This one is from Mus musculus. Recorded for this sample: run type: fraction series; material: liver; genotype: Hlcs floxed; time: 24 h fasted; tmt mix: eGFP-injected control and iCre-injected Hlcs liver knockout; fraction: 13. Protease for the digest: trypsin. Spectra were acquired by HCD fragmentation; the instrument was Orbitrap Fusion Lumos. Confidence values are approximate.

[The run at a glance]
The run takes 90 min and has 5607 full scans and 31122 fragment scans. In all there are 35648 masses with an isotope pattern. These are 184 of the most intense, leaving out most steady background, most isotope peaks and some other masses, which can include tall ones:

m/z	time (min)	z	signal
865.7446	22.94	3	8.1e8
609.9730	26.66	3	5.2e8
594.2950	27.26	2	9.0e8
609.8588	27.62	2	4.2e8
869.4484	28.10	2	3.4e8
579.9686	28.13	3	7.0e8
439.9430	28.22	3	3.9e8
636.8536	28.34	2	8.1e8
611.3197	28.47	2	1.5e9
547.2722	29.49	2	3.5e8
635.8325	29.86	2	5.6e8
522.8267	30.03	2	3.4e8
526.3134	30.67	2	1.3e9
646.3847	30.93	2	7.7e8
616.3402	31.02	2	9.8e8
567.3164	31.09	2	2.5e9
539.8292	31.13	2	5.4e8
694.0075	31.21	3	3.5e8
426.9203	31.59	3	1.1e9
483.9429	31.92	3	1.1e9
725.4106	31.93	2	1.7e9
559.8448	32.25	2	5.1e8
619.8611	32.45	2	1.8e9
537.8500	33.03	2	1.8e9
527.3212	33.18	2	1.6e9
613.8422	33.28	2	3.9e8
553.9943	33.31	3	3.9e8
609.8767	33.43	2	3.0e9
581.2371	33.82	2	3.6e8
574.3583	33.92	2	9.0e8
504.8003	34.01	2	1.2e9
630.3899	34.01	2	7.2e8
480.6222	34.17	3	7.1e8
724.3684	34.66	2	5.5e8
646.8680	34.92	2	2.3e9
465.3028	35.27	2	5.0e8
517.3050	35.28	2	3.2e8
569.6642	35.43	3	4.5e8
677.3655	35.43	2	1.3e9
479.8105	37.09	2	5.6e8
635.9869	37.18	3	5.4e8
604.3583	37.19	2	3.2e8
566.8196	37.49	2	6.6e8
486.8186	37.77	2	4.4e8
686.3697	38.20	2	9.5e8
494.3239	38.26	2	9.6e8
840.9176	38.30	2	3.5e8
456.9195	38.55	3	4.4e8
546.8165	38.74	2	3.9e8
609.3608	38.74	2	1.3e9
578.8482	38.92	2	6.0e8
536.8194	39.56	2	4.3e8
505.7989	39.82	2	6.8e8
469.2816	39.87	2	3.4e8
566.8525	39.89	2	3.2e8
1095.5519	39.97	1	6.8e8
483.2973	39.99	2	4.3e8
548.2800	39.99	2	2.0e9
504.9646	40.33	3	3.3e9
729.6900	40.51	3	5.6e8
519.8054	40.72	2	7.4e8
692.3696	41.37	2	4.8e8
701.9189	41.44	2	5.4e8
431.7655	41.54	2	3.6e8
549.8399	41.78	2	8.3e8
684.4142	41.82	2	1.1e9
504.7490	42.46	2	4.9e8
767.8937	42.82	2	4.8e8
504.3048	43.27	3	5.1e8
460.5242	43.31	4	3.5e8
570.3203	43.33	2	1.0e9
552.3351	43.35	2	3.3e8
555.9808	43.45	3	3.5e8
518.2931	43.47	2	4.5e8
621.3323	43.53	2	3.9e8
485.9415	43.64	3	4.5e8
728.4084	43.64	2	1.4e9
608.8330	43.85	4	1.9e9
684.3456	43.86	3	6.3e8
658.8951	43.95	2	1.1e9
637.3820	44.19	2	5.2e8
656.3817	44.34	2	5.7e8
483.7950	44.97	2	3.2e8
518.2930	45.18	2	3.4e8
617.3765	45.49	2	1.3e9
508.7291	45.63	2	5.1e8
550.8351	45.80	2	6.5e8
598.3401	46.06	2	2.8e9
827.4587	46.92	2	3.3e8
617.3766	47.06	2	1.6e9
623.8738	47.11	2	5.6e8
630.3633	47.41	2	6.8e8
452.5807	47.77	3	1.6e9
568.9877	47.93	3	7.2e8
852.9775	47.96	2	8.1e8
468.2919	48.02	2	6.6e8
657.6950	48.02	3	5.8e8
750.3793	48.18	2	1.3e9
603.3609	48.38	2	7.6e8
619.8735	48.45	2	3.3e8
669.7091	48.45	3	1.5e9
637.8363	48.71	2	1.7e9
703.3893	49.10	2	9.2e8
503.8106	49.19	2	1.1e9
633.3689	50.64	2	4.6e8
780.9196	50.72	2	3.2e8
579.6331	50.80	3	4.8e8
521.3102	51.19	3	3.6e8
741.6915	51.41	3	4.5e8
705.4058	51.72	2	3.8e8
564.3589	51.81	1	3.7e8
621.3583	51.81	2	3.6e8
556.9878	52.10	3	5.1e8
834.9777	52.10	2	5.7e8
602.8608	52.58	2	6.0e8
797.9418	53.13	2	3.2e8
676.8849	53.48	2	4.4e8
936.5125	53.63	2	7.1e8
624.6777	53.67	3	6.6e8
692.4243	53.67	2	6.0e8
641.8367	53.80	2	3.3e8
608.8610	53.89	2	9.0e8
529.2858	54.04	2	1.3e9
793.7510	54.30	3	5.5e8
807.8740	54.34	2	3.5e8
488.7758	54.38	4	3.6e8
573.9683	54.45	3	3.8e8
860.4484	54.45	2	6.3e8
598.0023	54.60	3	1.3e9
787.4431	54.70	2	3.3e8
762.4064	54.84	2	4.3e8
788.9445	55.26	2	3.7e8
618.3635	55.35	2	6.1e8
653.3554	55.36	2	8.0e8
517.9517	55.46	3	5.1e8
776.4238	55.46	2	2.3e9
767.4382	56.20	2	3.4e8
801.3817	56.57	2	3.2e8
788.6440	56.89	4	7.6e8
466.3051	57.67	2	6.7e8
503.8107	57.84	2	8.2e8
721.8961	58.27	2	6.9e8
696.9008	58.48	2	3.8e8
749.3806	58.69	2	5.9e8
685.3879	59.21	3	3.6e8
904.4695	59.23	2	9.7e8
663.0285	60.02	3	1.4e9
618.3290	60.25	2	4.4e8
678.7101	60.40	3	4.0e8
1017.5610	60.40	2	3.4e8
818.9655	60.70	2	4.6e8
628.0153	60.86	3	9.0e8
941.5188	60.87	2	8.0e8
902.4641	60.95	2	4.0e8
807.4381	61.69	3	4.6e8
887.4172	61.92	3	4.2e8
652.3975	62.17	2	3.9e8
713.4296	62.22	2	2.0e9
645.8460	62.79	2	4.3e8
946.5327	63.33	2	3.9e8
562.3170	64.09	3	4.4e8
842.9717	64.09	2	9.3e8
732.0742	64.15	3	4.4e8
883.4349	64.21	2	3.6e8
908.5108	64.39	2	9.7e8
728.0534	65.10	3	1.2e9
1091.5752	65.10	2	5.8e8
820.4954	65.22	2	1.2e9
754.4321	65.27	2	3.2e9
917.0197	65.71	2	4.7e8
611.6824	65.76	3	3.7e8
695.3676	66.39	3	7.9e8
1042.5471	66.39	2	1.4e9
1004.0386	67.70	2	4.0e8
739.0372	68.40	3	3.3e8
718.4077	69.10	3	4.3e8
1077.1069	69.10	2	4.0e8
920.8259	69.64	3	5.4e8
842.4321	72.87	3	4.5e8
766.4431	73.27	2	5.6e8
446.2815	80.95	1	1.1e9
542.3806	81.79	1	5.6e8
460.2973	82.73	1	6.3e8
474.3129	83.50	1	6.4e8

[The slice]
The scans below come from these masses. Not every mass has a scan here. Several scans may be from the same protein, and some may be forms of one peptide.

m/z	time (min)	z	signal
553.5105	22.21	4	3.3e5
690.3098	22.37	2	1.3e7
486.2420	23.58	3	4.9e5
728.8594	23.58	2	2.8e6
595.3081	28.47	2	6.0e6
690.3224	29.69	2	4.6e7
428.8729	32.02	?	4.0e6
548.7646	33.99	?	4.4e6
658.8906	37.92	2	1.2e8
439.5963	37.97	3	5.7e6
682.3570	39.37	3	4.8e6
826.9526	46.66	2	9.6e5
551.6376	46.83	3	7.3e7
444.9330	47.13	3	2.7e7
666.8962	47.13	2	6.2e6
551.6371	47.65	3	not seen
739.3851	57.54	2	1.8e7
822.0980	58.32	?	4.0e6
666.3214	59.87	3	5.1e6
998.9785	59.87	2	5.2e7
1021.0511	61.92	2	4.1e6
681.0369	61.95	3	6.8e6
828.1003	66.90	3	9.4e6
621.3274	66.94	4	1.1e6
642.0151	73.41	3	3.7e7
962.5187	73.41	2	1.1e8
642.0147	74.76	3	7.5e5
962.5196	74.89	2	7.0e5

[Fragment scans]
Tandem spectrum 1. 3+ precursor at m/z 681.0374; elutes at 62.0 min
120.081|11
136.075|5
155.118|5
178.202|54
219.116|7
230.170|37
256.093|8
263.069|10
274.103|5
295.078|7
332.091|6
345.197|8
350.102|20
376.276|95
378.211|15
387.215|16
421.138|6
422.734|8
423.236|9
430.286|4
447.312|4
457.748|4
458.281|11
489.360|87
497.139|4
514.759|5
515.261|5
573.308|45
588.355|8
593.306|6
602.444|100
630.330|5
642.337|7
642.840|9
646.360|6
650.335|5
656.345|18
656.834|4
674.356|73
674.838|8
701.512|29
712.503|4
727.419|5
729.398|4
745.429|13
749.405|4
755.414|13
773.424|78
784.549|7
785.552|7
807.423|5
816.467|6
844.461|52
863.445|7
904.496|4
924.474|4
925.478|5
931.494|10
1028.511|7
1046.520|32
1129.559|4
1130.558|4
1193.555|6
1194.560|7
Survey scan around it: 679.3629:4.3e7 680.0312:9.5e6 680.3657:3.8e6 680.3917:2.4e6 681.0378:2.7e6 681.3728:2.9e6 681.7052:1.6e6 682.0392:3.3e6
Sequence: [+229.1629]-DLDTVASDM[+15.9949]M[+15.9949]VLLK[+229.1629]
Posterior probability: 0.99
Next best: none close
Assignments: whole tag at 230.170; ASD-H2O internal at 256.093; DM[+15.9949] internal at 263.069; ASD internal at 274.103; M[+15.9949]M[+15.9949] internal at 295.078; SDM[+15.9949]-H2O internal at 332.091; b1 at 345.197; SDM[+15.9949] internal at 350.102; y1 at 376.276; ASDM[+15.9949] internal at 421.138; a2 at 430.286; b2 at 458.281; y2 at 489.360; SDM[+15.9949]M[+15.9949] internal at 497.139; b3 at 573.308; y3 at 602.444; a4 at 646.360; b4-H2O at 656.345; b4 at 674.356; y4 at 701.512; a5 at 745.429; b5-H2O at 755.414; b5 at 773.424; y5-CH4SO at 784.549; a6 at 816.467; b6 at 844.461; b7 at 931.494; b8-H2O at 1028.511; b8 at 1046.520; b9-CH4SO at 1129.559; b9-CH4SO isotope at 1130.558; b9 at 1193.555; b9 isotope at 1194.560

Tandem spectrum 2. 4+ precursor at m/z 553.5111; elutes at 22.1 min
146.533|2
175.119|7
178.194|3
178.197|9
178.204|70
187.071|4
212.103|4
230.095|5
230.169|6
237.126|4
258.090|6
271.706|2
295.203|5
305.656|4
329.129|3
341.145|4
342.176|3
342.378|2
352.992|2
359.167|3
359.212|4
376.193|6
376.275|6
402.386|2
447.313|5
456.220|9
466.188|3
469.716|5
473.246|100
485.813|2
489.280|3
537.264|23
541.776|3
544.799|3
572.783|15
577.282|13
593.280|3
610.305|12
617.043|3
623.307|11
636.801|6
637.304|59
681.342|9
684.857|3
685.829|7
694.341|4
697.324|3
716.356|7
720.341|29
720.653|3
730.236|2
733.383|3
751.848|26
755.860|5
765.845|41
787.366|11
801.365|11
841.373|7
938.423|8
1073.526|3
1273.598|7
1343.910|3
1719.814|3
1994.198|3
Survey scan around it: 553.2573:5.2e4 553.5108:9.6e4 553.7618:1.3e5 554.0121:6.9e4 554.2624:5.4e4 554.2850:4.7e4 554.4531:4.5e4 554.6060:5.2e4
Sequence: [+229.1629]-EW[+31.9898]RPQDAEPC[+57.0215]AHPNSR
Posterior probability: 0.90
Next best: none close
Assignments: y1 at 175.119; DA internal at 187.071; PN internal at 212.103; PC[+57.0215]-CO internal at 230.095; whole tag at 230.169; y4^2+ at 237.126; PC[+57.0215] internal at 258.090; y5^2+ at 305.656; PC[+57.0215]A internal at 329.129; PQD internal at 341.145; y3-NH3 at 359.167; b1 at 359.212; y3 at 376.193; y4-NH3 at 456.220; PC[+57.0215]AH internal at 466.188; y8^2+ at 469.716; y4 at 473.246; b6^2+ at 537.264; b7^2+ at 572.783; b2 at 577.282; y5-NH3 at 593.280; y5 at 610.305; b8^2+ at 637.304; y6 at 681.342; b9^2+ at 685.829; b3-NH3 at 716.356; b3 at 733.383; b10^2+ at 765.845; b11^2+ at 801.365; y7 at 841.373; y8 at 938.423; b6 at 1073.526; b8 at 1273.598

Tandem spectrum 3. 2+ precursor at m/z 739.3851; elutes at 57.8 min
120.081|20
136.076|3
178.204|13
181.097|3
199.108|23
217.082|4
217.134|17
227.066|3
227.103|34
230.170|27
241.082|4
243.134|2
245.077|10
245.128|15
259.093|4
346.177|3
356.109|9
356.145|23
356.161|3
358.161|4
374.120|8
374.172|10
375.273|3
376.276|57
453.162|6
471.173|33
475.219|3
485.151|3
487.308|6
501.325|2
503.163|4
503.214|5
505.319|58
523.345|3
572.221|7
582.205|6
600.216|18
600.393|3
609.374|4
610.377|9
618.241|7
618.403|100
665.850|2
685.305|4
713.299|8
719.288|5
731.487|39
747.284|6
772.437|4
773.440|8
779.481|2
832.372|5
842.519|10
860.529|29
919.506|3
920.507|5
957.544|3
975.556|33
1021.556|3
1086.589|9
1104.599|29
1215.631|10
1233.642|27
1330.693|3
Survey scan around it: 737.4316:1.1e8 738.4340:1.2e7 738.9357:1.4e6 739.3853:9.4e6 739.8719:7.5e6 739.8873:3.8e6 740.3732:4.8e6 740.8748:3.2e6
Sequence: FPEEDEILEK[+229.1629]
Posterior probability: 0.99
Next best: none close
Assignments: imm. F at 120.081; PE-CO internal at 199.108; ED-CO internal at 217.082; a2 at 217.134; ED-H2O internal at 227.066; PE internal at 227.103; whole tag at 230.170; EE-H2O internal at 241.082; EI internal at 243.134; ED internal at 245.077; b2 at 245.128; EE internal at 259.093; a3 at 346.177; EED-H2O internal at 356.109; PEE internal at 356.145; b3-H2O at 356.161; DEI internal at 358.161; EED internal at 374.120; b3 at 374.172; y1 at 376.276; PEED internal at 471.173; a4 at 475.219; y2-H2O at 487.308; EEDE internal at 503.163; b4 at 503.214; y2 at 505.319; PEEDE internal at 600.216; y3-H2O at 600.393; b5 at 618.241; y3 at 618.403; y9^2+ at 665.850; PEEDEI internal at 713.299; a6 at 719.288; y4 at 731.487; b6 at 747.284; y5-H2O at 842.519; y5 at 860.529; y6-H2O at 957.544; y6 at 975.556; y7-H2O at 1086.589; y7 at 1104.599; y8-H2O at 1215.631; y8 at 1233.642; y9 at 1330.693

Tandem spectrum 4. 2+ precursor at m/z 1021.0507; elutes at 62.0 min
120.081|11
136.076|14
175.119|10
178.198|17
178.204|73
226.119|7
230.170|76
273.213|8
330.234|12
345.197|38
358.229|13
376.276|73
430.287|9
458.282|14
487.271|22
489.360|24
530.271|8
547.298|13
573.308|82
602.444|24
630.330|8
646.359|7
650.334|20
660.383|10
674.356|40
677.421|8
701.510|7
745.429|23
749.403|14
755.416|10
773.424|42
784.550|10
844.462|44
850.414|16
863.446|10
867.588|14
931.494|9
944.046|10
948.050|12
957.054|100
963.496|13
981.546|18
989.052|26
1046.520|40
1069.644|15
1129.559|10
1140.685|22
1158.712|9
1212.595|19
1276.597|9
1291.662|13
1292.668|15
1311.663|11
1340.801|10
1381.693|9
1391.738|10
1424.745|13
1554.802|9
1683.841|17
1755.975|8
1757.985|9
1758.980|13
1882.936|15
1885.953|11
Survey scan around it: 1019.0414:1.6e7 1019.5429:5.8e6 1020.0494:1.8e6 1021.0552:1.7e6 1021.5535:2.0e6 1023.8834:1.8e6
Same neutral mass as scan 1, at another charge and at about the same time. Recurring here: scan 1's b5, b6, b7, b8, y1, y2, y3 and y4.
Sequence: [+229.1629]-DLDTVASDM[+15.9949]M[+15.9949]VLLK[+229.1629]
Posterior probability: 0.99
Next best: none close
Assignments: whole tag at 230.170; b1 at 345.197; y1 at 376.276; a2 at 430.287; b2 at 458.282; y2 at 489.360; y7-NH3^2+ at 547.298; b3 at 573.308; y3 at 602.444; a4 at 646.359; b4 at 674.356; y4 at 701.510; a5 at 745.429; b5-H2O at 755.416; b5 at 773.424; y5-CH4SO at 784.550; b6 at 844.462; b7 at 931.494; precursor-CH4SO^2+ at 989.052; b8 at 1046.520; b9-CH4SO at 1129.559; b10-CH4SO at 1276.597

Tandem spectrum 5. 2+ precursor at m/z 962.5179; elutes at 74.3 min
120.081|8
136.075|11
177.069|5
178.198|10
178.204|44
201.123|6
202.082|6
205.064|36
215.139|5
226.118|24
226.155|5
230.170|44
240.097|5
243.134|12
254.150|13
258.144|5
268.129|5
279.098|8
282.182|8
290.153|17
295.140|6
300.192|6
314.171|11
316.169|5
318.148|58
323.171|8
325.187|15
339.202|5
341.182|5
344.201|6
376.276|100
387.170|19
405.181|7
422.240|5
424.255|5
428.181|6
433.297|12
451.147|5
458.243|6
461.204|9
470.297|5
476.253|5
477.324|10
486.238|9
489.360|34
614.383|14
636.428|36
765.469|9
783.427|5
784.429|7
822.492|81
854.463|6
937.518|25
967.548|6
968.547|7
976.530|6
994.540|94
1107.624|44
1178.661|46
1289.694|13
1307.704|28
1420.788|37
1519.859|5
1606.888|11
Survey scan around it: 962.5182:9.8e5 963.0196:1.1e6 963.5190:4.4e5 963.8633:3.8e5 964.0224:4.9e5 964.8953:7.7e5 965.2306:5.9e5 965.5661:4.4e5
Sequence: M[+15.9949]GISVLEALGDGEFIK[+229.1629]
Posterior probability: 0.99
Next best: none close
Assignments: imm. F at 120.081; a2 at 177.069; IS internal at 201.123; b2 at 205.064; LE-CO internal at 215.139; whole tag at 230.170; LE internal at 243.134; b3-CH4SO at 254.150; GIS internal at 258.144; ISV-H2O internal at 282.182; a3 at 290.153; ISV internal at 300.192; LEA internal at 314.171; b3 at 318.148; b4-CH4SO at 341.182; y1 at 376.276; b4-H2O at 387.170; b4 at 405.181; b5-H2O at 486.238; y2 at 489.360; y3 at 636.428; y4 at 765.469; y5 at 822.492; y6 at 937.518; y7-H2O at 976.530; y7 at 994.540; y8 at 1107.624; y9 at 1178.661; y10-H2O at 1289.694; y10 at 1307.704; y11 at 1420.788; y12 at 1519.859; y13 at 1606.888

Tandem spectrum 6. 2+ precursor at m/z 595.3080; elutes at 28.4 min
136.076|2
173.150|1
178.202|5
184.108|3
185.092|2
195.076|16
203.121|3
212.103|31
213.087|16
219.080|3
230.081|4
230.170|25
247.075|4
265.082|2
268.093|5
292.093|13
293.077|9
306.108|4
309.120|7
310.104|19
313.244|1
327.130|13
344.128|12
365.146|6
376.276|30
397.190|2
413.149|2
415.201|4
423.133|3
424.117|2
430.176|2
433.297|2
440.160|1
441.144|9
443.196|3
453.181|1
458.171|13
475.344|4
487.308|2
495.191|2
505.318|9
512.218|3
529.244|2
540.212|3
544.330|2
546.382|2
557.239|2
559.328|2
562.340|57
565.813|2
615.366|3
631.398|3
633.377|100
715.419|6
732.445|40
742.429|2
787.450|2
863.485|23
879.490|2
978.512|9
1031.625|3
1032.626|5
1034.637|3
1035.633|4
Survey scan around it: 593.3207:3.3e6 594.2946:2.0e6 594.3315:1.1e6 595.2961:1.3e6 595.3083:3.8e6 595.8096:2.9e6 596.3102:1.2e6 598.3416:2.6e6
Sequence: NPDMVAGEK[+229.1629]
Posterior probability: 0.99
Next best: none close
Assignments: a2 at 184.108; PD-CO internal at 185.092; b2-NH3 at 195.076; b2 at 212.103; PD internal at 213.087; DM-CO internal at 219.080; whole tag at 230.170; DM internal at 247.075; b3-H2O at 309.120; b3-NH3 at 310.104; b3 at 327.130; PDM internal at 344.128; y1 at 376.276; a4 at 430.176; b4-H2O at 440.160; b4-NH3 at 441.144; PDMV internal at 443.196; b4 at 458.171; y2-H2O at 487.308; y2 at 505.318; a5 at 529.244; b5-NH3 at 540.212; y3-H2O at 544.330; b5 at 557.239; y3 at 562.340; y4-H2O at 615.366; y4 at 633.377; y5-NH3 at 715.419; y5 at 732.445; y6 at 863.485; y7 at 978.512

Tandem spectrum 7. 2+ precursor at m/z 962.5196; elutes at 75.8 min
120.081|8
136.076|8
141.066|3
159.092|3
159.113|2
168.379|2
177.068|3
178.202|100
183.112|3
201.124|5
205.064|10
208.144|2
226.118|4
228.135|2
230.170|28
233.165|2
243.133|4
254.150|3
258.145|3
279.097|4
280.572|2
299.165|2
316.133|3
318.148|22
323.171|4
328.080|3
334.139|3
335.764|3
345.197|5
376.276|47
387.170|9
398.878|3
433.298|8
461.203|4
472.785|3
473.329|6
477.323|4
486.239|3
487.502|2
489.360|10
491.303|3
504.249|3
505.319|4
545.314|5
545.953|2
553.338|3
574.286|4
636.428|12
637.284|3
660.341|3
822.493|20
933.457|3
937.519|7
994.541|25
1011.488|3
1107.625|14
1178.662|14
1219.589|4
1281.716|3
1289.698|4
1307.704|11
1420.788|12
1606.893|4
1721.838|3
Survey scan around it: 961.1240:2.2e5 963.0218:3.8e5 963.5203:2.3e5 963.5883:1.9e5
The same precursor as scan 5, but 2 min later. Shared peaks include that scan's y5, y6, y7, y8, y9, y10, y11 and y13.
Sequence: M[+15.9949]GISVLEALGDGEFIK[+229.1629]
Posterior probability: 0.99
Next best: none close
Assignments: imm. F at 120.081; b2-CH4SO at 141.066; a2 at 177.068; IS-H2O internal at 183.112; IS internal at 201.124; b2 at 205.064; whole tag at 230.170; LE internal at 243.133; b3-CH4SO at 254.150; GIS internal at 258.145; b3 at 318.148; GEF internal at 334.139; y1 at 376.276; b4-H2O at 387.170; b5-H2O at 486.239; y2 at 489.360; b5 at 504.249; y8-H2O^2+ at 545.314; b6-CH4SO at 553.338; y3 at 636.428; y5 at 822.493; y6 at 937.519; y7 at 994.541; y8 at 1107.625; y9 at 1178.662; y10-H2O at 1289.698; y10 at 1307.704; y11 at 1420.788; y13 at 1606.893

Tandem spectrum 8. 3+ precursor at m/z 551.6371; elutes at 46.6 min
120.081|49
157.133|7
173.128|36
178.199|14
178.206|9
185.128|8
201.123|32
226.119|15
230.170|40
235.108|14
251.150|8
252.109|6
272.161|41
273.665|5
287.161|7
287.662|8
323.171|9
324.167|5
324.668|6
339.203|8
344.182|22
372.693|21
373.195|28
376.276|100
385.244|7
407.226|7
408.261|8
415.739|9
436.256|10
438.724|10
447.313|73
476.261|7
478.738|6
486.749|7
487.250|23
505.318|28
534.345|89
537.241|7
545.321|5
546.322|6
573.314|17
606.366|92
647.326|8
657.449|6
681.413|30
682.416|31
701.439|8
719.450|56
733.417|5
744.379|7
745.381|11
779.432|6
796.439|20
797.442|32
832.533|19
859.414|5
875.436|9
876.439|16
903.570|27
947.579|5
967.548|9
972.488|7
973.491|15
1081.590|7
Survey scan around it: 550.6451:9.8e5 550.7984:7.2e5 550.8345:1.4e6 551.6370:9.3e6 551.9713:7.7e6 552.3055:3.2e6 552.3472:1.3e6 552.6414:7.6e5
Sequence: PPQLHNGLDFSAK[+229.1629]
Posterior probability: 0.99
Next best: none close
Assignments: imm. F at 120.081; whole tag at 230.170; b5^2+ at 287.161; b3 at 323.171; PQL internal at 339.203; b6^2+ at 344.182; b7^2+ at 372.693; y1 at 376.276; a4 at 408.261; b4 at 436.256; y2 at 447.313; PQLH internal at 476.261; b9^2+ at 486.749; y3 at 534.345; a5 at 545.321; b5 at 573.314; PQLHNG internal at 647.326; y4 at 681.413; b7 at 744.379; y5 at 796.439; b9 at 972.488

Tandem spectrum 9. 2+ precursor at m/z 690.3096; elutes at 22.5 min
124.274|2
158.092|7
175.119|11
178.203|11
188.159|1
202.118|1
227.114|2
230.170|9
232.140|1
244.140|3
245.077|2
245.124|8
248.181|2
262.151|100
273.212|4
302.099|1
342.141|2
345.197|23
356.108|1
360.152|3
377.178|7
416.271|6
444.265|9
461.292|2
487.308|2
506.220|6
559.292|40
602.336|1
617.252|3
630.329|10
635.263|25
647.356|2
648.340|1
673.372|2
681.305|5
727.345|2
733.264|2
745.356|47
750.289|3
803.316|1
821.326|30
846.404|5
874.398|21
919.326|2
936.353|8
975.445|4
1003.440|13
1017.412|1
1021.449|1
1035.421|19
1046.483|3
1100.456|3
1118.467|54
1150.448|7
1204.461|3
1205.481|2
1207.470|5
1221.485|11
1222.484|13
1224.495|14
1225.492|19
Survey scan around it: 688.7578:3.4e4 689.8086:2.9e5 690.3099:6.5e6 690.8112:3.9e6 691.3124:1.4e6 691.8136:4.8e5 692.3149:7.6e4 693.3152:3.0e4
Sequence: [+229.1629]-DVDADEEDSR
Posterior probability: 0.99
Next best: none close
Assignments: y1-NH3 at 158.092; y1 at 175.119; whole tag at 230.170; y2-H2O at 244.140; DE internal at 245.077; y2-NH3 at 245.124; y2 at 262.151; DAD internal at 302.099; b1 at 345.197; y3-NH3 at 360.152; y3 at 377.178; a2 at 416.271; b2 at 444.265; y4 at 506.220; b3 at 559.292; a4 at 602.336; y5-H2O at 617.252; b4 at 630.329; y5 at 635.263; precursor-H2O^2+ at 681.305; b5-H2O at 727.345; y6-NH3 at 733.264; b5 at 745.356; y6 at 750.289; y7-H2O at 803.316; y7 at 821.326; a6 at 846.404; b6 at 874.398; y8-NH3 at 919.326; y8 at 936.353; a7 at 975.445; b7 at 1003.440; y9-H2O at 1017.412; y9 at 1035.421; b8-H2O at 1100.456; b8 at 1118.467

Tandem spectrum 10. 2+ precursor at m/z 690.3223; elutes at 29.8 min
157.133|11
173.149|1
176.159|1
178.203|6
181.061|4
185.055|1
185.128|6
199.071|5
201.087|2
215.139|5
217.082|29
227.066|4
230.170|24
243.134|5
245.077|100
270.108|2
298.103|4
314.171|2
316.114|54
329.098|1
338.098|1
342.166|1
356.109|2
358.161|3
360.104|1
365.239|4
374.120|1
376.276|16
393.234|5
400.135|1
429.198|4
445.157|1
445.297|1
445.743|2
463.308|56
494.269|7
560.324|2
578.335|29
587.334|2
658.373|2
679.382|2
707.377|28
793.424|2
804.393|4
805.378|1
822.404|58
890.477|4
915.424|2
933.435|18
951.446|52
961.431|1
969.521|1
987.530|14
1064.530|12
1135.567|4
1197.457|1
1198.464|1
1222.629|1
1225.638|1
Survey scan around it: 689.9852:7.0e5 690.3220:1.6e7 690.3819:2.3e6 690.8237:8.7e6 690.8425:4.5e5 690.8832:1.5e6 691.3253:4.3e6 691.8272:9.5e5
Sequence: DEALEDEDSK[+229.1629]
Posterior probability: 0.99
Next best: none close
Assignments: AL-CO internal at 157.133; AL internal at 185.128; EA internal at 201.087; LE-CO internal at 215.139; a2 at 217.082; b2-H2O at 227.066; whole tag at 230.170; LE internal at 243.134; b2 at 245.077; b3-H2O at 298.103; EAL internal at 314.171; b3 at 316.114; EDE-H2O internal at 356.109; LED internal at 358.161; DED internal at 360.104; EDE internal at 374.120; y1 at 376.276; b4 at 429.198; y2-H2O at 445.297; y2 at 463.308; y3-H2O at 560.324; y3 at 578.335; y4 at 707.377; y5-H2O at 804.393; y5-NH3 at 805.378; y5 at 822.404; y6-H2O at 933.435; y6 at 951.446; y7 at 1064.530; y8 at 1135.567

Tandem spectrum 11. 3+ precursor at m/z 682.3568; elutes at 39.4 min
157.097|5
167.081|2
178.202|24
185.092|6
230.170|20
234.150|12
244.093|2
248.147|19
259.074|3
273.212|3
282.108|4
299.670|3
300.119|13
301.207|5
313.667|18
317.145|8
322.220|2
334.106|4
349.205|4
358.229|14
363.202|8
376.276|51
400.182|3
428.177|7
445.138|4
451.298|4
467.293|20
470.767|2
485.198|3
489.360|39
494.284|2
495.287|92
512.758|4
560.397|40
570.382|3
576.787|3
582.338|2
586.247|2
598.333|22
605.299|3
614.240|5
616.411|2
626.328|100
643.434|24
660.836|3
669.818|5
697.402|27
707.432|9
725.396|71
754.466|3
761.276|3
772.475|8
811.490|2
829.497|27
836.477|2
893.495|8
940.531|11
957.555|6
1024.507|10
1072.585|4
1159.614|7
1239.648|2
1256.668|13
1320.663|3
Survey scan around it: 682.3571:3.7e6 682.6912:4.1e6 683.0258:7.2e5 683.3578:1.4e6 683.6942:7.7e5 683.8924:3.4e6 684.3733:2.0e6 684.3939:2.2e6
Sequence: [+229.1629]-AGHMVPSDQGEM[+15.9949]ALK[+229.1629]
Posterior probability: 0.99
Next best: none close
Assignments: PS-CO internal at 157.097; PS-H2O internal at 167.081; PS internal at 185.092; whole tag at 230.170; DQ internal at 244.093; b3^2+ at 248.147; a1 at 273.212; PSD-H2O internal at 282.108; PSD internal at 300.119; b1 at 301.207; b4^2+ at 313.667; GEM[+15.9949] internal at 334.106; b2 at 358.229; b5^2+ at 363.202; y1 at 376.276; PSDQ internal at 428.177; a3 at 467.293; PSDQG internal at 485.198; y2 at 489.360; b3 at 495.287; b8^2+ at 512.758; y3 at 560.397; b9^2+ at 576.787; a4 at 598.333; b10^2+ at 605.299; PSDQGE internal at 614.240; b4 at 626.328; y4-CH4SO at 643.434; y10^2+ at 660.836; b11^2+ at 669.818; a5 at 697.402; y4 at 707.432; b5 at 725.396; y5-CH4SO at 772.475; y6-CH4SO at 829.497; y5 at 836.477; y6 at 893.495; y7-CH4SO at 957.555; b8 at 1024.507; y8-CH4SO at 1072.585; y9-CH4SO at 1159.614; y10-CH4SO at 1256.668; y10 at 1320.663

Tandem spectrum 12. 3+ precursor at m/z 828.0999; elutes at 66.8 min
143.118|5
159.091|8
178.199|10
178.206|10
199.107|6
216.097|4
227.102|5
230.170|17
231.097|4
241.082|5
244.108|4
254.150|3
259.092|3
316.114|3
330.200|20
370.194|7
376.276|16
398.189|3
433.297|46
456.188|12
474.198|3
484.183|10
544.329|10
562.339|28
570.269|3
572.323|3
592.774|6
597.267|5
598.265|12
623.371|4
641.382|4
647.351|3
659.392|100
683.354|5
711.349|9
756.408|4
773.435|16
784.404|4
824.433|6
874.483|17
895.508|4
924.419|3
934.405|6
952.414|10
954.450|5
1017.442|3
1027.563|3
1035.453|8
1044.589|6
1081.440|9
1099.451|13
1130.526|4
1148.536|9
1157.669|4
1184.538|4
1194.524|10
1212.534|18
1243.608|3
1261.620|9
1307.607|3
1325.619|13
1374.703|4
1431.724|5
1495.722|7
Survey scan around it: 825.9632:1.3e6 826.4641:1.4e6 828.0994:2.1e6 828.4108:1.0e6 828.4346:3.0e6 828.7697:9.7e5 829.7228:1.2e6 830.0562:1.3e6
Sequence: EEGWLAEHM[+15.9949]LILGITNPEGK[+229.1629]
Posterior probability: 0.99
Next best: none close
Assignments: imm. W at 159.091; PE-CO internal at 199.107; TN internal at 216.097; PE internal at 227.102; whole tag at 230.170; a2 at 231.097; b2-H2O at 241.082; GW internal at 244.108; b2 at 259.092; b3 at 316.114; y4^2+ at 330.200; y1 at 376.276; HM[+15.9949]L internal at 398.189; y2 at 433.297; b4-H2O at 484.183; y3-H2O at 544.329; y3 at 562.339; b5-H2O at 597.267; y4-H2O at 641.382; y4 at 659.392; y5-NH3 at 756.408; y5 at 773.435; y6 at 874.483; a8 at 924.419; b8-H2O at 934.405; b8 at 952.414; y8-NH3 at 1027.563; b9-CH4SO at 1035.453; y8 at 1044.589; b9-H2O at 1081.440; b9 at 1099.451; b10-CH4SO at 1148.536; y9 at 1157.669; a10 at 1184.538; b10-H2O at 1194.524; b10 at 1212.534; b11-CH4SO at 1261.620; b11-H2O at 1307.607; b11 at 1325.619; b12-CH4SO at 1374.703; b13-CH4SO at 1431.724; b13 at 1495.722

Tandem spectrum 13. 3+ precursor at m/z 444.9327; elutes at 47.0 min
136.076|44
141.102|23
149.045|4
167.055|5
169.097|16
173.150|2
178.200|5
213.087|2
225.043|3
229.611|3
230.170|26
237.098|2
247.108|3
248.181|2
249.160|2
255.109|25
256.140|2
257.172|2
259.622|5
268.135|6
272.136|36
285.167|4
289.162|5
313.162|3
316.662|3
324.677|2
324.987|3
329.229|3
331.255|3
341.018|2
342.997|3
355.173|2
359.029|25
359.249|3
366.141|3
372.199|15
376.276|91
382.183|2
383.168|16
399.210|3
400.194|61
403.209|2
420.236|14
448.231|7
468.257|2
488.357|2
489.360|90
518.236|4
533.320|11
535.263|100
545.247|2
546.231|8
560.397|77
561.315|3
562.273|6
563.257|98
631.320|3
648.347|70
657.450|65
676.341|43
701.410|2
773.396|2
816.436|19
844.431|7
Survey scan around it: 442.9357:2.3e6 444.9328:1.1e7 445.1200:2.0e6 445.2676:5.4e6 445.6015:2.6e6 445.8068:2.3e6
Sequence: DRQYLPALK[+229.1629]
Posterior probability: 0.99
Next best: none close
Assignments: imm. Y at 136.076; PA-CO internal at 141.102; PA internal at 169.097; whole tag at 230.170; b2-NH3 at 255.109; RQ-CO internal at 257.172; b2 at 272.136; RQ internal at 285.167; y4^2+ at 329.229; y1-NH3 at 359.249; a3 at 372.199; y1 at 376.276; b3-H2O at 382.183; b3-NH3 at 383.168; b3 at 400.194; RQY internal at 448.231; y2 at 489.360; a4 at 535.263; b4-H2O at 545.247; b4-NH3 at 546.231; y3 at 560.397; RQYL internal at 561.315; b4 at 563.257; a5 at 648.347; y4 at 657.450; b5 at 676.341; b6 at 773.396; a7 at 816.436; b7 at 844.431

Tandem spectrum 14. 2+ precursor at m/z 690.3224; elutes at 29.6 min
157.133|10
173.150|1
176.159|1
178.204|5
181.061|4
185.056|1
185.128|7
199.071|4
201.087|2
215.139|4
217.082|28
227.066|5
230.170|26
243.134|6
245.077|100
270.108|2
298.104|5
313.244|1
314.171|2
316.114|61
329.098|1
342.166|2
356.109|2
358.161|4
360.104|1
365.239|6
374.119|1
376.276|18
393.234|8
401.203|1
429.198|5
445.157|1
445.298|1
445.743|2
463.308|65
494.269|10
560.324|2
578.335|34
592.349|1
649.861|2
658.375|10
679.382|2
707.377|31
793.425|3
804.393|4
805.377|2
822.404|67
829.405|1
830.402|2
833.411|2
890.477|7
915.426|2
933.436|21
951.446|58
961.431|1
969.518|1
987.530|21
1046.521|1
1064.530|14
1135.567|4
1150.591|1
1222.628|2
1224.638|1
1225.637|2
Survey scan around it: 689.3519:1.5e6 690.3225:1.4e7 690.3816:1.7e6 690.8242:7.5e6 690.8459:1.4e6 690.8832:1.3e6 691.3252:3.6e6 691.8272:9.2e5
The same precursor as scan 10 and at about the same time. Shared peaks include that scan's y1, y2, y3, y4, y5, y6, y7 and y8.
Sequence: DEALEDEDSK[+229.1629]
Posterior probability: 0.99
Next best: none close
Assignments: AL-CO internal at 157.133; AL internal at 185.128; EA internal at 201.087; LE-CO internal at 215.139; a2 at 217.082; b2-H2O at 227.066; whole tag at 230.170; LE internal at 243.134; b2 at 245.077; b3-H2O at 298.104; EAL internal at 314.171; b3 at 316.114; EDE-H2O internal at 356.109; LED internal at 358.161; DED internal at 360.104; EDE internal at 374.119; y1 at 376.276; a4 at 401.203; b4 at 429.198; y2-H2O at 445.298; y2 at 463.308; y3-H2O at 560.324; y3 at 578.335; y4 at 707.377; y5-H2O at 804.393; y5-NH3 at 805.377; y5 at 822.404; y6-H2O at 933.436; y6 at 951.446; y7-H2O at 1046.521; y7 at 1064.530; y8 at 1135.567

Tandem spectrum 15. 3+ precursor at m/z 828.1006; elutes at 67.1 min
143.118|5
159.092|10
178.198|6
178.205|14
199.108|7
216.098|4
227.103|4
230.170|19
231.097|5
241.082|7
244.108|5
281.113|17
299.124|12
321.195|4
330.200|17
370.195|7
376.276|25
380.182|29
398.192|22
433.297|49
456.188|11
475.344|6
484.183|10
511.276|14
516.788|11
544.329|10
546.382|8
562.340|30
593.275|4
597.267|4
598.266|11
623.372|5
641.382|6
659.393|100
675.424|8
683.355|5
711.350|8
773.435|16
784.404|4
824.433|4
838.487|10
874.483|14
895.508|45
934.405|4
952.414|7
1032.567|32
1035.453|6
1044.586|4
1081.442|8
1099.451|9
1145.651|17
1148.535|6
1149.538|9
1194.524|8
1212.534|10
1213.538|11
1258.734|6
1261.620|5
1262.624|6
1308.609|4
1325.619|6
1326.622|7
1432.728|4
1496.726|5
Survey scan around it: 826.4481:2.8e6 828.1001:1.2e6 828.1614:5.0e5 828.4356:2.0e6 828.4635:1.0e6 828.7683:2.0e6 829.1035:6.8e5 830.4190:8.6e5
The same precursor as scan 12 and at about the same time. Recurring here: that scan's y1, y2, y3, y4, y4^2+, y5, y6 and y8.
Sequence: EEGWLAEHM[+15.9949]LILGITNPEGK[+229.1629]
Posterior probability: 0.99
Next best: none close
Assignments: imm. W at 159.092; PE-CO internal at 199.108; TN internal at 216.098; PE internal at 227.103; whole tag at 230.170; a2 at 231.097; b2-H2O at 241.082; GW internal at 244.108; y4-H2O^2+ at 321.195; y4^2+ at 330.200; y1 at 376.276; y2 at 433.297; b4-H2O at 484.183; y3-H2O at 544.329; y3 at 562.340; b5-H2O at 597.267; y4-H2O at 641.382; y4 at 659.393; y5 at 773.435; y6 at 874.483; b8-H2O at 934.405; b8 at 952.414; b9-CH4SO at 1035.453; y8 at 1044.586; b9-H2O at 1081.442; b9 at 1099.451; b10-CH4SO at 1148.535; b10-H2O at 1194.524; b10 at 1212.534; b10 isotope at 1213.538; b11-CH4SO at 1261.620; b11-CH4SO isotope at 1262.624; b11 at 1325.619; b11 isotope at 1326.622

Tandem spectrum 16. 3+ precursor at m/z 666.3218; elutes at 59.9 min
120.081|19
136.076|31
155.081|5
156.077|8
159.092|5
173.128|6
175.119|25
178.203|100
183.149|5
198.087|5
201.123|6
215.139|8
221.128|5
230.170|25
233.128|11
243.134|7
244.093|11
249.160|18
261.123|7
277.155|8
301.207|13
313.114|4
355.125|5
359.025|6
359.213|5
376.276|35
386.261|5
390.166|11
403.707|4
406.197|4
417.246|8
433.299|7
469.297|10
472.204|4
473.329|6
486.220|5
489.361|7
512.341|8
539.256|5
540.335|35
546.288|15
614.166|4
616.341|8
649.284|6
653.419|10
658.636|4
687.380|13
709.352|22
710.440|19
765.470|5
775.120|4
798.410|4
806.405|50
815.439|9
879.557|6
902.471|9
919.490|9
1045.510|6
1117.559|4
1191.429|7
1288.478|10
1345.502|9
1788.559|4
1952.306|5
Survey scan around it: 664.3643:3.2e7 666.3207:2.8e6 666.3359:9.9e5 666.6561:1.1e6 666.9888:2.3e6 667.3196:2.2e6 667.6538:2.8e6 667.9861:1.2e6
Sequence: YLEDQVNTDLPYEIER
Posterior probability: 0.99
Next best: none close
Assignments: imm. Y at 136.076; y1 at 175.119; a2 at 249.160; b2 at 277.155; PYE internal at 390.166; y6^2+ at 403.707; b3 at 406.197; y3 at 417.246; EDQV internal at 472.204; LEDQ internal at 486.220; y4 at 546.288; b5 at 649.284; y5 at 709.352; y6 at 806.405; y7-NH3 at 902.471; y7 at 919.490; y9-H2O at 1117.559

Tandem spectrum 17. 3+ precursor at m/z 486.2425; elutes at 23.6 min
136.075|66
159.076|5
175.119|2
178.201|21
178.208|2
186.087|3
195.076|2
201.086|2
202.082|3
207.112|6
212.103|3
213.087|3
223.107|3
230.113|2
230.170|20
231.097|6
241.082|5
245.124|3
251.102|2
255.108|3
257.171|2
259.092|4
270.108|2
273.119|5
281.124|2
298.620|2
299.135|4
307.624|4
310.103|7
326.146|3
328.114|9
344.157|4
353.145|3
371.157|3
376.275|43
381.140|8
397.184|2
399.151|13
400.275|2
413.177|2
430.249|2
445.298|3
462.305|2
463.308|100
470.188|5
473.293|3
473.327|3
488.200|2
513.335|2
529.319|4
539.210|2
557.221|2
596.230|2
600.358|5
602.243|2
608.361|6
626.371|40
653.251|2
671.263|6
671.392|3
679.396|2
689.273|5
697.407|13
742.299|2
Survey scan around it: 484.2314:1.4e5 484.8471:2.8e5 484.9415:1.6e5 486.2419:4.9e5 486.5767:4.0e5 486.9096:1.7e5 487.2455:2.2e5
Sequence: EESAASGGAAYSK[+229.1629]
Posterior probability: 0.99
Next best: none close
Assignments: imm. Y at 136.075; SA internal at 159.076; GGA internal at 186.087; SGG internal at 202.082; SAA-H2O internal at 212.103; YS-CO internal at 223.107; SAA internal at 230.113; whole tag at 230.170; a2 at 231.097; b2-H2O at 241.082; YS internal at 251.102; b2 at 259.092; ASGG internal at 273.119; b3-H2O at 328.114; y1 at 376.275; b4-H2O at 399.151; y2-H2O at 445.298; y2 at 463.308; b5-H2O at 470.188; b5 at 488.200; b6-H2O at 557.221; y3-H2O at 608.361; y3 at 626.371; b8-H2O at 671.263; y4-H2O at 679.396; b8 at 689.273; y4 at 697.407; b9-H2O at 742.299

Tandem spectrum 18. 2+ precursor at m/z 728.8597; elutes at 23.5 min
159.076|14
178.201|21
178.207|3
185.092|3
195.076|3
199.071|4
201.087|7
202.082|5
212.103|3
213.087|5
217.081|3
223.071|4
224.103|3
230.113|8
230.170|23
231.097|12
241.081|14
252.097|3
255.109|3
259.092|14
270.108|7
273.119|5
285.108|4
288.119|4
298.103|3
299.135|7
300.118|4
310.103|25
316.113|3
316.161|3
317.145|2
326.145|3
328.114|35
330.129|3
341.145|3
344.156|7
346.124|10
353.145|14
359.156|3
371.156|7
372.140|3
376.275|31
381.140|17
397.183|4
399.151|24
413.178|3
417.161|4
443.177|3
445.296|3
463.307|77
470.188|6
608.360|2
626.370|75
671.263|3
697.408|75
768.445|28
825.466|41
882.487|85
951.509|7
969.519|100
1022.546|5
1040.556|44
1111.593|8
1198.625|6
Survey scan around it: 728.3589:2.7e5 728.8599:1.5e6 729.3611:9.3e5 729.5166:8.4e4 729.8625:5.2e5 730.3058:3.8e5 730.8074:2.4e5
The same neutral mass as scan 17, in a different charge state and at about the same time. The peaks in common include scan 17's b2, y1, y2, y3 and y4.
Sequence: EESAASGGAAYSK[+229.1629]
Posterior probability: 0.99
Next best: none close
Assignments: SA internal at 159.076; ES-H2O internal at 199.071; SGG internal at 202.082; SAA-H2O internal at 212.103; ES internal at 217.081; SAA internal at 230.113; whole tag at 230.170; a2 at 231.097; b2-H2O at 241.081; b2 at 259.092; ESA-H2O internal at 270.108; ASGG internal at 273.119; ESA internal at 288.119; SAAS internal at 317.145; b3-H2O at 328.114; b3 at 346.124; ESAA internal at 359.156; y1 at 376.275; b4-H2O at 399.151; b4 at 417.161; y2-H2O at 445.296; y2 at 463.307; b5-H2O at 470.188; y3-H2O at 608.360; y3 at 626.370; b8-H2O at 671.263; y4 at 697.408; y5 at 768.445; y6 at 825.466; y7 at 882.487; y8-H2O at 951.509; y8 at 969.519; y9-H2O at 1022.546; y9 at 1040.556; y10 at 1111.593; y11 at 1198.625

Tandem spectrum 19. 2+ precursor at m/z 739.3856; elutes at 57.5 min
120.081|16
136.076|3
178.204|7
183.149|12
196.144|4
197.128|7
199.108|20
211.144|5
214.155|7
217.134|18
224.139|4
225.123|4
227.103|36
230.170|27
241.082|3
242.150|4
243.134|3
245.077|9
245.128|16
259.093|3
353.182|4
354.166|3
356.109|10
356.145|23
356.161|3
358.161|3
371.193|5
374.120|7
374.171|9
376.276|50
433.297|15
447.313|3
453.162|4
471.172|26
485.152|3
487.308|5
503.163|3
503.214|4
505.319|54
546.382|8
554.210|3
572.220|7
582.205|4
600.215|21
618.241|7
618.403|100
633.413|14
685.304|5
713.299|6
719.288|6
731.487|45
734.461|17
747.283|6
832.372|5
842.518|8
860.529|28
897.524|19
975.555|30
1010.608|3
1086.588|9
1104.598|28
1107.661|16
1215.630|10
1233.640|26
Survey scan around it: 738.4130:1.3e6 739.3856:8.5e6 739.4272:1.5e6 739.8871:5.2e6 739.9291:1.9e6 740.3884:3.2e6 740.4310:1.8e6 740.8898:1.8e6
Same precursor as scan 3 and at about the same time. Recurring here: scan 3's y1, y2, y3, y4, y5, y6, y7 and y8.
Sequence: FPEEDEILEK[+229.1629]
Posterior probability: 0.99
Next best: none close
Assignments: imm. F at 120.081; PE-CO internal at 199.108; a2 at 217.134; EI-H2O internal at 225.123; PE internal at 227.103; whole tag at 230.170; EE-H2O internal at 241.082; EI internal at 243.134; ED internal at 245.077; b2 at 245.128; EE internal at 259.093; EED-H2O internal at 356.109; PEE internal at 356.145; b3-H2O at 356.161; DEI internal at 358.161; EED internal at 374.120; b3 at 374.171; y1 at 376.276; PEED internal at 471.172; y2-H2O at 487.308; EEDE internal at 503.163; b4 at 503.214; y2 at 505.319; PEEDE internal at 600.215; b5 at 618.241; y3 at 618.403; PEEDEI internal at 713.299; a6 at 719.288; y4 at 731.487; b6 at 747.283; y5-H2O at 842.518; y5 at 860.529; y6 at 975.555; y7-H2O at 1086.588; y7 at 1104.598; y8-H2O at 1215.630; y8 at 1233.640

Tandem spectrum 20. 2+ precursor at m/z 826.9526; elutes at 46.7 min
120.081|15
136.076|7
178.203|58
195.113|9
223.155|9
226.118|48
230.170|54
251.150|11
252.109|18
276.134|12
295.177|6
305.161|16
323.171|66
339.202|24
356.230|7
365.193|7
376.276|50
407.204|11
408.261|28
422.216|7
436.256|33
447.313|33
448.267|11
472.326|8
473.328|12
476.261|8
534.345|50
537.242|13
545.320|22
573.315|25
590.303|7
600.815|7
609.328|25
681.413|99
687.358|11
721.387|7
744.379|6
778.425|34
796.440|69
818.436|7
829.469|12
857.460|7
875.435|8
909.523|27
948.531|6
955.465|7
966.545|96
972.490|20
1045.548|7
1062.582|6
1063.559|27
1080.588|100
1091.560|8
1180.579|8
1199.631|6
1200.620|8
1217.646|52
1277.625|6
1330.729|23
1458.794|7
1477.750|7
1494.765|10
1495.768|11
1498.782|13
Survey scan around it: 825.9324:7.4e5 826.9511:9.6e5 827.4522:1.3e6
Same neutral mass as scan 8, in a different charge state and at about the same time. The peaks in common include that scan's b5, b7, b9, y1, y2, y3, y4 and y5.
Sequence: PPQLHNGLDFSAK[+229.1629]
Posterior probability: 0.99
Next best: none close
Assignments: imm. F at 120.081; b2 at 195.113; LH-CO internal at 223.155; PQ internal at 226.118; whole tag at 230.170; LH internal at 251.150; HN internal at 252.109; a3 at 295.177; b3-H2O at 305.161; b3 at 323.171; PQL internal at 339.202; LHN internal at 365.193; y1 at 376.276; a4 at 408.261; LHNG internal at 422.216; b4 at 436.256; y2 at 447.313; PQLH internal at 476.261; y3 at 534.345; a5 at 545.320; b5 at 573.315; PQLHN internal at 590.303; y9-NH3^2+ at 600.815; y9^2+ at 609.328; y4 at 681.413; b6 at 687.358; y11-NH3^2+ at 721.387; b7 at 744.379; y12^2+ at 778.425; y5 at 796.440; precursor-NH3^2+ at 818.436; a8 at 829.469; b8 at 857.460; y6 at 909.523; y7-H2O at 948.531; b9-NH3 at 955.465; y7 at 966.545; b9 at 972.490; y8-H2O at 1062.582; y8-NH3 at 1063.559; y8 at 1080.588; y9-H2O at 1199.631; y9-NH3 at 1200.620; y9 at 1217.646; b12 at 1277.625; y10 at 1330.729; y11 at 1458.794

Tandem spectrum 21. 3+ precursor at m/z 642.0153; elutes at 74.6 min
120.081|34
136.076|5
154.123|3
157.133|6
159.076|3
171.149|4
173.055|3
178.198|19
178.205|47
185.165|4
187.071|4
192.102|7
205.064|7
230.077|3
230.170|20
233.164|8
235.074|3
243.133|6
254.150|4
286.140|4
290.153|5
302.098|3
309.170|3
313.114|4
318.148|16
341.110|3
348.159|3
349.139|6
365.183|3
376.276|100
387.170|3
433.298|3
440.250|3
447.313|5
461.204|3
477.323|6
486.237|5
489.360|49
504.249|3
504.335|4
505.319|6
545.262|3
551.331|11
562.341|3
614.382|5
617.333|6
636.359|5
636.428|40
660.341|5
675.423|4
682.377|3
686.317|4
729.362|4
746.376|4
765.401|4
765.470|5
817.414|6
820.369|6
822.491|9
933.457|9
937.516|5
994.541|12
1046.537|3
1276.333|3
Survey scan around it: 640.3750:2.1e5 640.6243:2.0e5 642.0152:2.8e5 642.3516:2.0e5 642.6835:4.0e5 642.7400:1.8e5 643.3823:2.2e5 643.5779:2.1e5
Same neutral mass as scan 7, at another charge. Recurring here: that scan's b3, b5, y1, y2, y3, y5, y6 and y7.
Sequence: M[+15.9949]GISVLEALGDGEFIK[+229.1629]
Posterior probability: 0.99
Next best: none close
Assignments: imm. F at 120.081; GE-CO internal at 159.076; GD internal at 173.055; GE internal at 187.071; b2 at 205.064; GDG internal at 230.077; whole tag at 230.170; LE internal at 243.133; b3-CH4SO at 254.150; LGD internal at 286.140; a3 at 290.153; DGE internal at 302.098; b3 at 318.148; y1 at 376.276; b4-H2O at 387.170; b5-CH4SO at 440.250; b5-H2O at 486.237; y2 at 489.360; b5 at 504.249; b6 at 617.333; y3 at 636.428; b7-CH4SO at 682.377; b7 at 746.376; y4 at 765.470; b8 at 817.414; y5 at 822.491; y6 at 937.516; y7 at 994.541

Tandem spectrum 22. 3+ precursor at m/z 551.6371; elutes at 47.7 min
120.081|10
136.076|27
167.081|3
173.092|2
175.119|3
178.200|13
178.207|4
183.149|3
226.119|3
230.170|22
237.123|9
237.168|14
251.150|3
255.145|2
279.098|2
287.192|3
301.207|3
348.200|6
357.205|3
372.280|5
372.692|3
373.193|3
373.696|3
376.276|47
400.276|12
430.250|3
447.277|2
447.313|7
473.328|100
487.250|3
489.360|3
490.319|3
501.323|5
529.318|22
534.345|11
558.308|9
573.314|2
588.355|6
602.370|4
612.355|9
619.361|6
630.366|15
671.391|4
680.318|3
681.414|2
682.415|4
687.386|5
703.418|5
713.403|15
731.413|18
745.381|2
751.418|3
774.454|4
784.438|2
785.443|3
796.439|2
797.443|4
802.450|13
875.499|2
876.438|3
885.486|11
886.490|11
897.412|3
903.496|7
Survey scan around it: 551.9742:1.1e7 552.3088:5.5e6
The same precursor as scan 8. Shared peaks include scan 8's b5, b7^2+, y1, y2, y3, y4 and y5.
Sequence: PPQLHNGLDFSAK[+229.1629]
Posterior probability: 0.99
Next best: none close
Assignments: imm. F at 120.081; whole tag at 230.170; b7^2+ at 372.692; y1 at 376.276; y2 at 447.313; y3 at 534.345; b5 at 573.314; y4 at 681.414; y5 at 796.439

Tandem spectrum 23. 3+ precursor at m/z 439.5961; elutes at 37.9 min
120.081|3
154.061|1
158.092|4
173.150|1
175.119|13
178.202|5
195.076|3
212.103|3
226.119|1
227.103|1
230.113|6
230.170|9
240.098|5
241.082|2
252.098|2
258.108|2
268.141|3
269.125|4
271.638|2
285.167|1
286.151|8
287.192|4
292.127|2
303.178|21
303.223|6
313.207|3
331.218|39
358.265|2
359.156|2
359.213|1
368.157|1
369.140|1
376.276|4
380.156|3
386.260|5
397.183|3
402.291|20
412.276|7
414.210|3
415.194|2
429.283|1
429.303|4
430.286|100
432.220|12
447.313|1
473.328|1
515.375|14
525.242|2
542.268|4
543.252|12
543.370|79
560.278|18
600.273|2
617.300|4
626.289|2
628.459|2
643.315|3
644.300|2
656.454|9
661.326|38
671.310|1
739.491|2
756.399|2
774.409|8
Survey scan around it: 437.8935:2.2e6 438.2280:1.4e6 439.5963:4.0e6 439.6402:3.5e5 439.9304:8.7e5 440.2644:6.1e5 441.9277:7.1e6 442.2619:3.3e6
Sequence: [+229.1629]-TVIITQEQR
Posterior probability: 0.99
Next best: none close
Assignments: y1-NH3 at 158.092; y1 at 175.119; TQ-H2O internal at 212.103; TQ internal at 230.113; whole tag at 230.170; QE-H2O internal at 240.098; QE internal at 258.108; y4-H2O^2+ at 271.638; y2-H2O at 285.167; y2-NH3 at 286.151; y2 at 303.178; a1 at 303.223; b1 at 331.218; TQE internal at 359.156; a2 at 402.291; b2-H2O at 412.276; y3-H2O at 414.210; y3-NH3 at 415.194; b2 at 430.286; y3 at 432.220; a3 at 515.375; y4-H2O at 542.268; y4-NH3 at 543.252; b3 at 543.370; y4 at 560.278; a4 at 628.459; y5-H2O at 643.315; y5-NH3 at 644.300; b4 at 656.454; y5 at 661.326; b5-H2O at 739.491; y6-H2O at 756.399; y6 at 774.409

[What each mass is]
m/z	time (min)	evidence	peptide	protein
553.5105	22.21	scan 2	[+229.1629]-EW[+31.9898]RPQDAEPC[+57.0215]AHPNSR	Pck1
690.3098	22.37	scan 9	[+229.1629]-DVDADEEDSR	Eif2s2
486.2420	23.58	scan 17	EESAASGGAAYSK[+229.1629]	Thrap3
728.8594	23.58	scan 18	EESAASGGAAYSK[+229.1629]	Thrap3
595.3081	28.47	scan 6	NPDMVAGEK[+229.1629]	Eif2s2
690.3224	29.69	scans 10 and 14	DEALEDEDSK[+229.1629]	Eif2s2
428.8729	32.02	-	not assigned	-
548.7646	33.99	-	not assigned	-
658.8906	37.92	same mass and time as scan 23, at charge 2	[+229.1629]-TVIITQEQR	Pck1
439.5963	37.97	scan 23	[+229.1629]-TVIITQEQR	Pck1
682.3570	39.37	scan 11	[+229.1629]-AGHMVPSDQGEM[+15.9949]ALK[+229.1629]	Scpep1
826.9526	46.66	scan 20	PPQLHNGLDFSAK[+229.1629]	Pck1
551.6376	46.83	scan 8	PPQLHNGLDFSAK[+229.1629]	Pck1
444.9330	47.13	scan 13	DRQYLPALK[+229.1629]	Fga
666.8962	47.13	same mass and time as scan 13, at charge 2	DRQYLPALK[+229.1629]	Fga
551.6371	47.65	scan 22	PPQLHNGLDFSAK[+229.1629]	Pck1
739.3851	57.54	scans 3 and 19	FPEEDEILEK[+229.1629]	Eif2s2
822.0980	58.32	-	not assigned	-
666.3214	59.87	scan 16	YLEDQVNTDLPYEIER	Pck1
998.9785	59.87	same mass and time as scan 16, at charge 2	YLEDQVNTDLPYEIER	Pck1
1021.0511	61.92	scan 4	[+229.1629]-DLDTVASDM[+15.9949]M[+15.9949]VLLK[+229.1629]	Scpep1
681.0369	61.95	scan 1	[+229.1629]-DLDTVASDM[+15.9949]M[+15.9949]VLLK[+229.1629]	Scpep1
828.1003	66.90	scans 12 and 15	EEGWLAEHM[+15.9949]LILGITNPEGK[+229.1629]	Pck1
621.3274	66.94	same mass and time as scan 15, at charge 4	EEGWLAEHM[+15.9949]LILGITNPEGK[+229.1629]	Pck1
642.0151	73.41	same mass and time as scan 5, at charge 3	M[+15.9949]GISVLEALGDGEFIK[+229.1629]	Pck1
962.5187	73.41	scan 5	M[+15.9949]GISVLEALGDGEFIK[+229.1629]	Pck1
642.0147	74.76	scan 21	M[+15.9949]GISVLEALGDGEFIK[+229.1629]	Pck1
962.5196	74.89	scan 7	M[+15.9949]GISVLEALGDGEFIK[+229.1629]	Pck1

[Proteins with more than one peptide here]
- Scans 1, 4 and 11: 2 peptides of Retinoid-inducible serine carboxypeptidase (Scpep1, Q920A5). These scans cover residues 134-147 and 429-443 of its 452 residues.
- Scans 2, 5, 7, 8, 12, 15, 16, 20, 21, 22 and 23: 6 peptides of Phosphoenolpyruvate carboxykinase, cytosolic [GTP] (Pck1, Q9Z2V4). These scans cover residues 2-14, 92-100, 176-191, 257-276, 390-405 and 595-610 of its 622 residues.
- Scans 3, 6, 9, 10, 14 and 19: 4 peptides of Eukaryotic translation initiation factor 2 subunit 2 (Eif2s2, Q99L45). These scans cover residues 53-62, 133-152 and 189-197 of its 331 residues.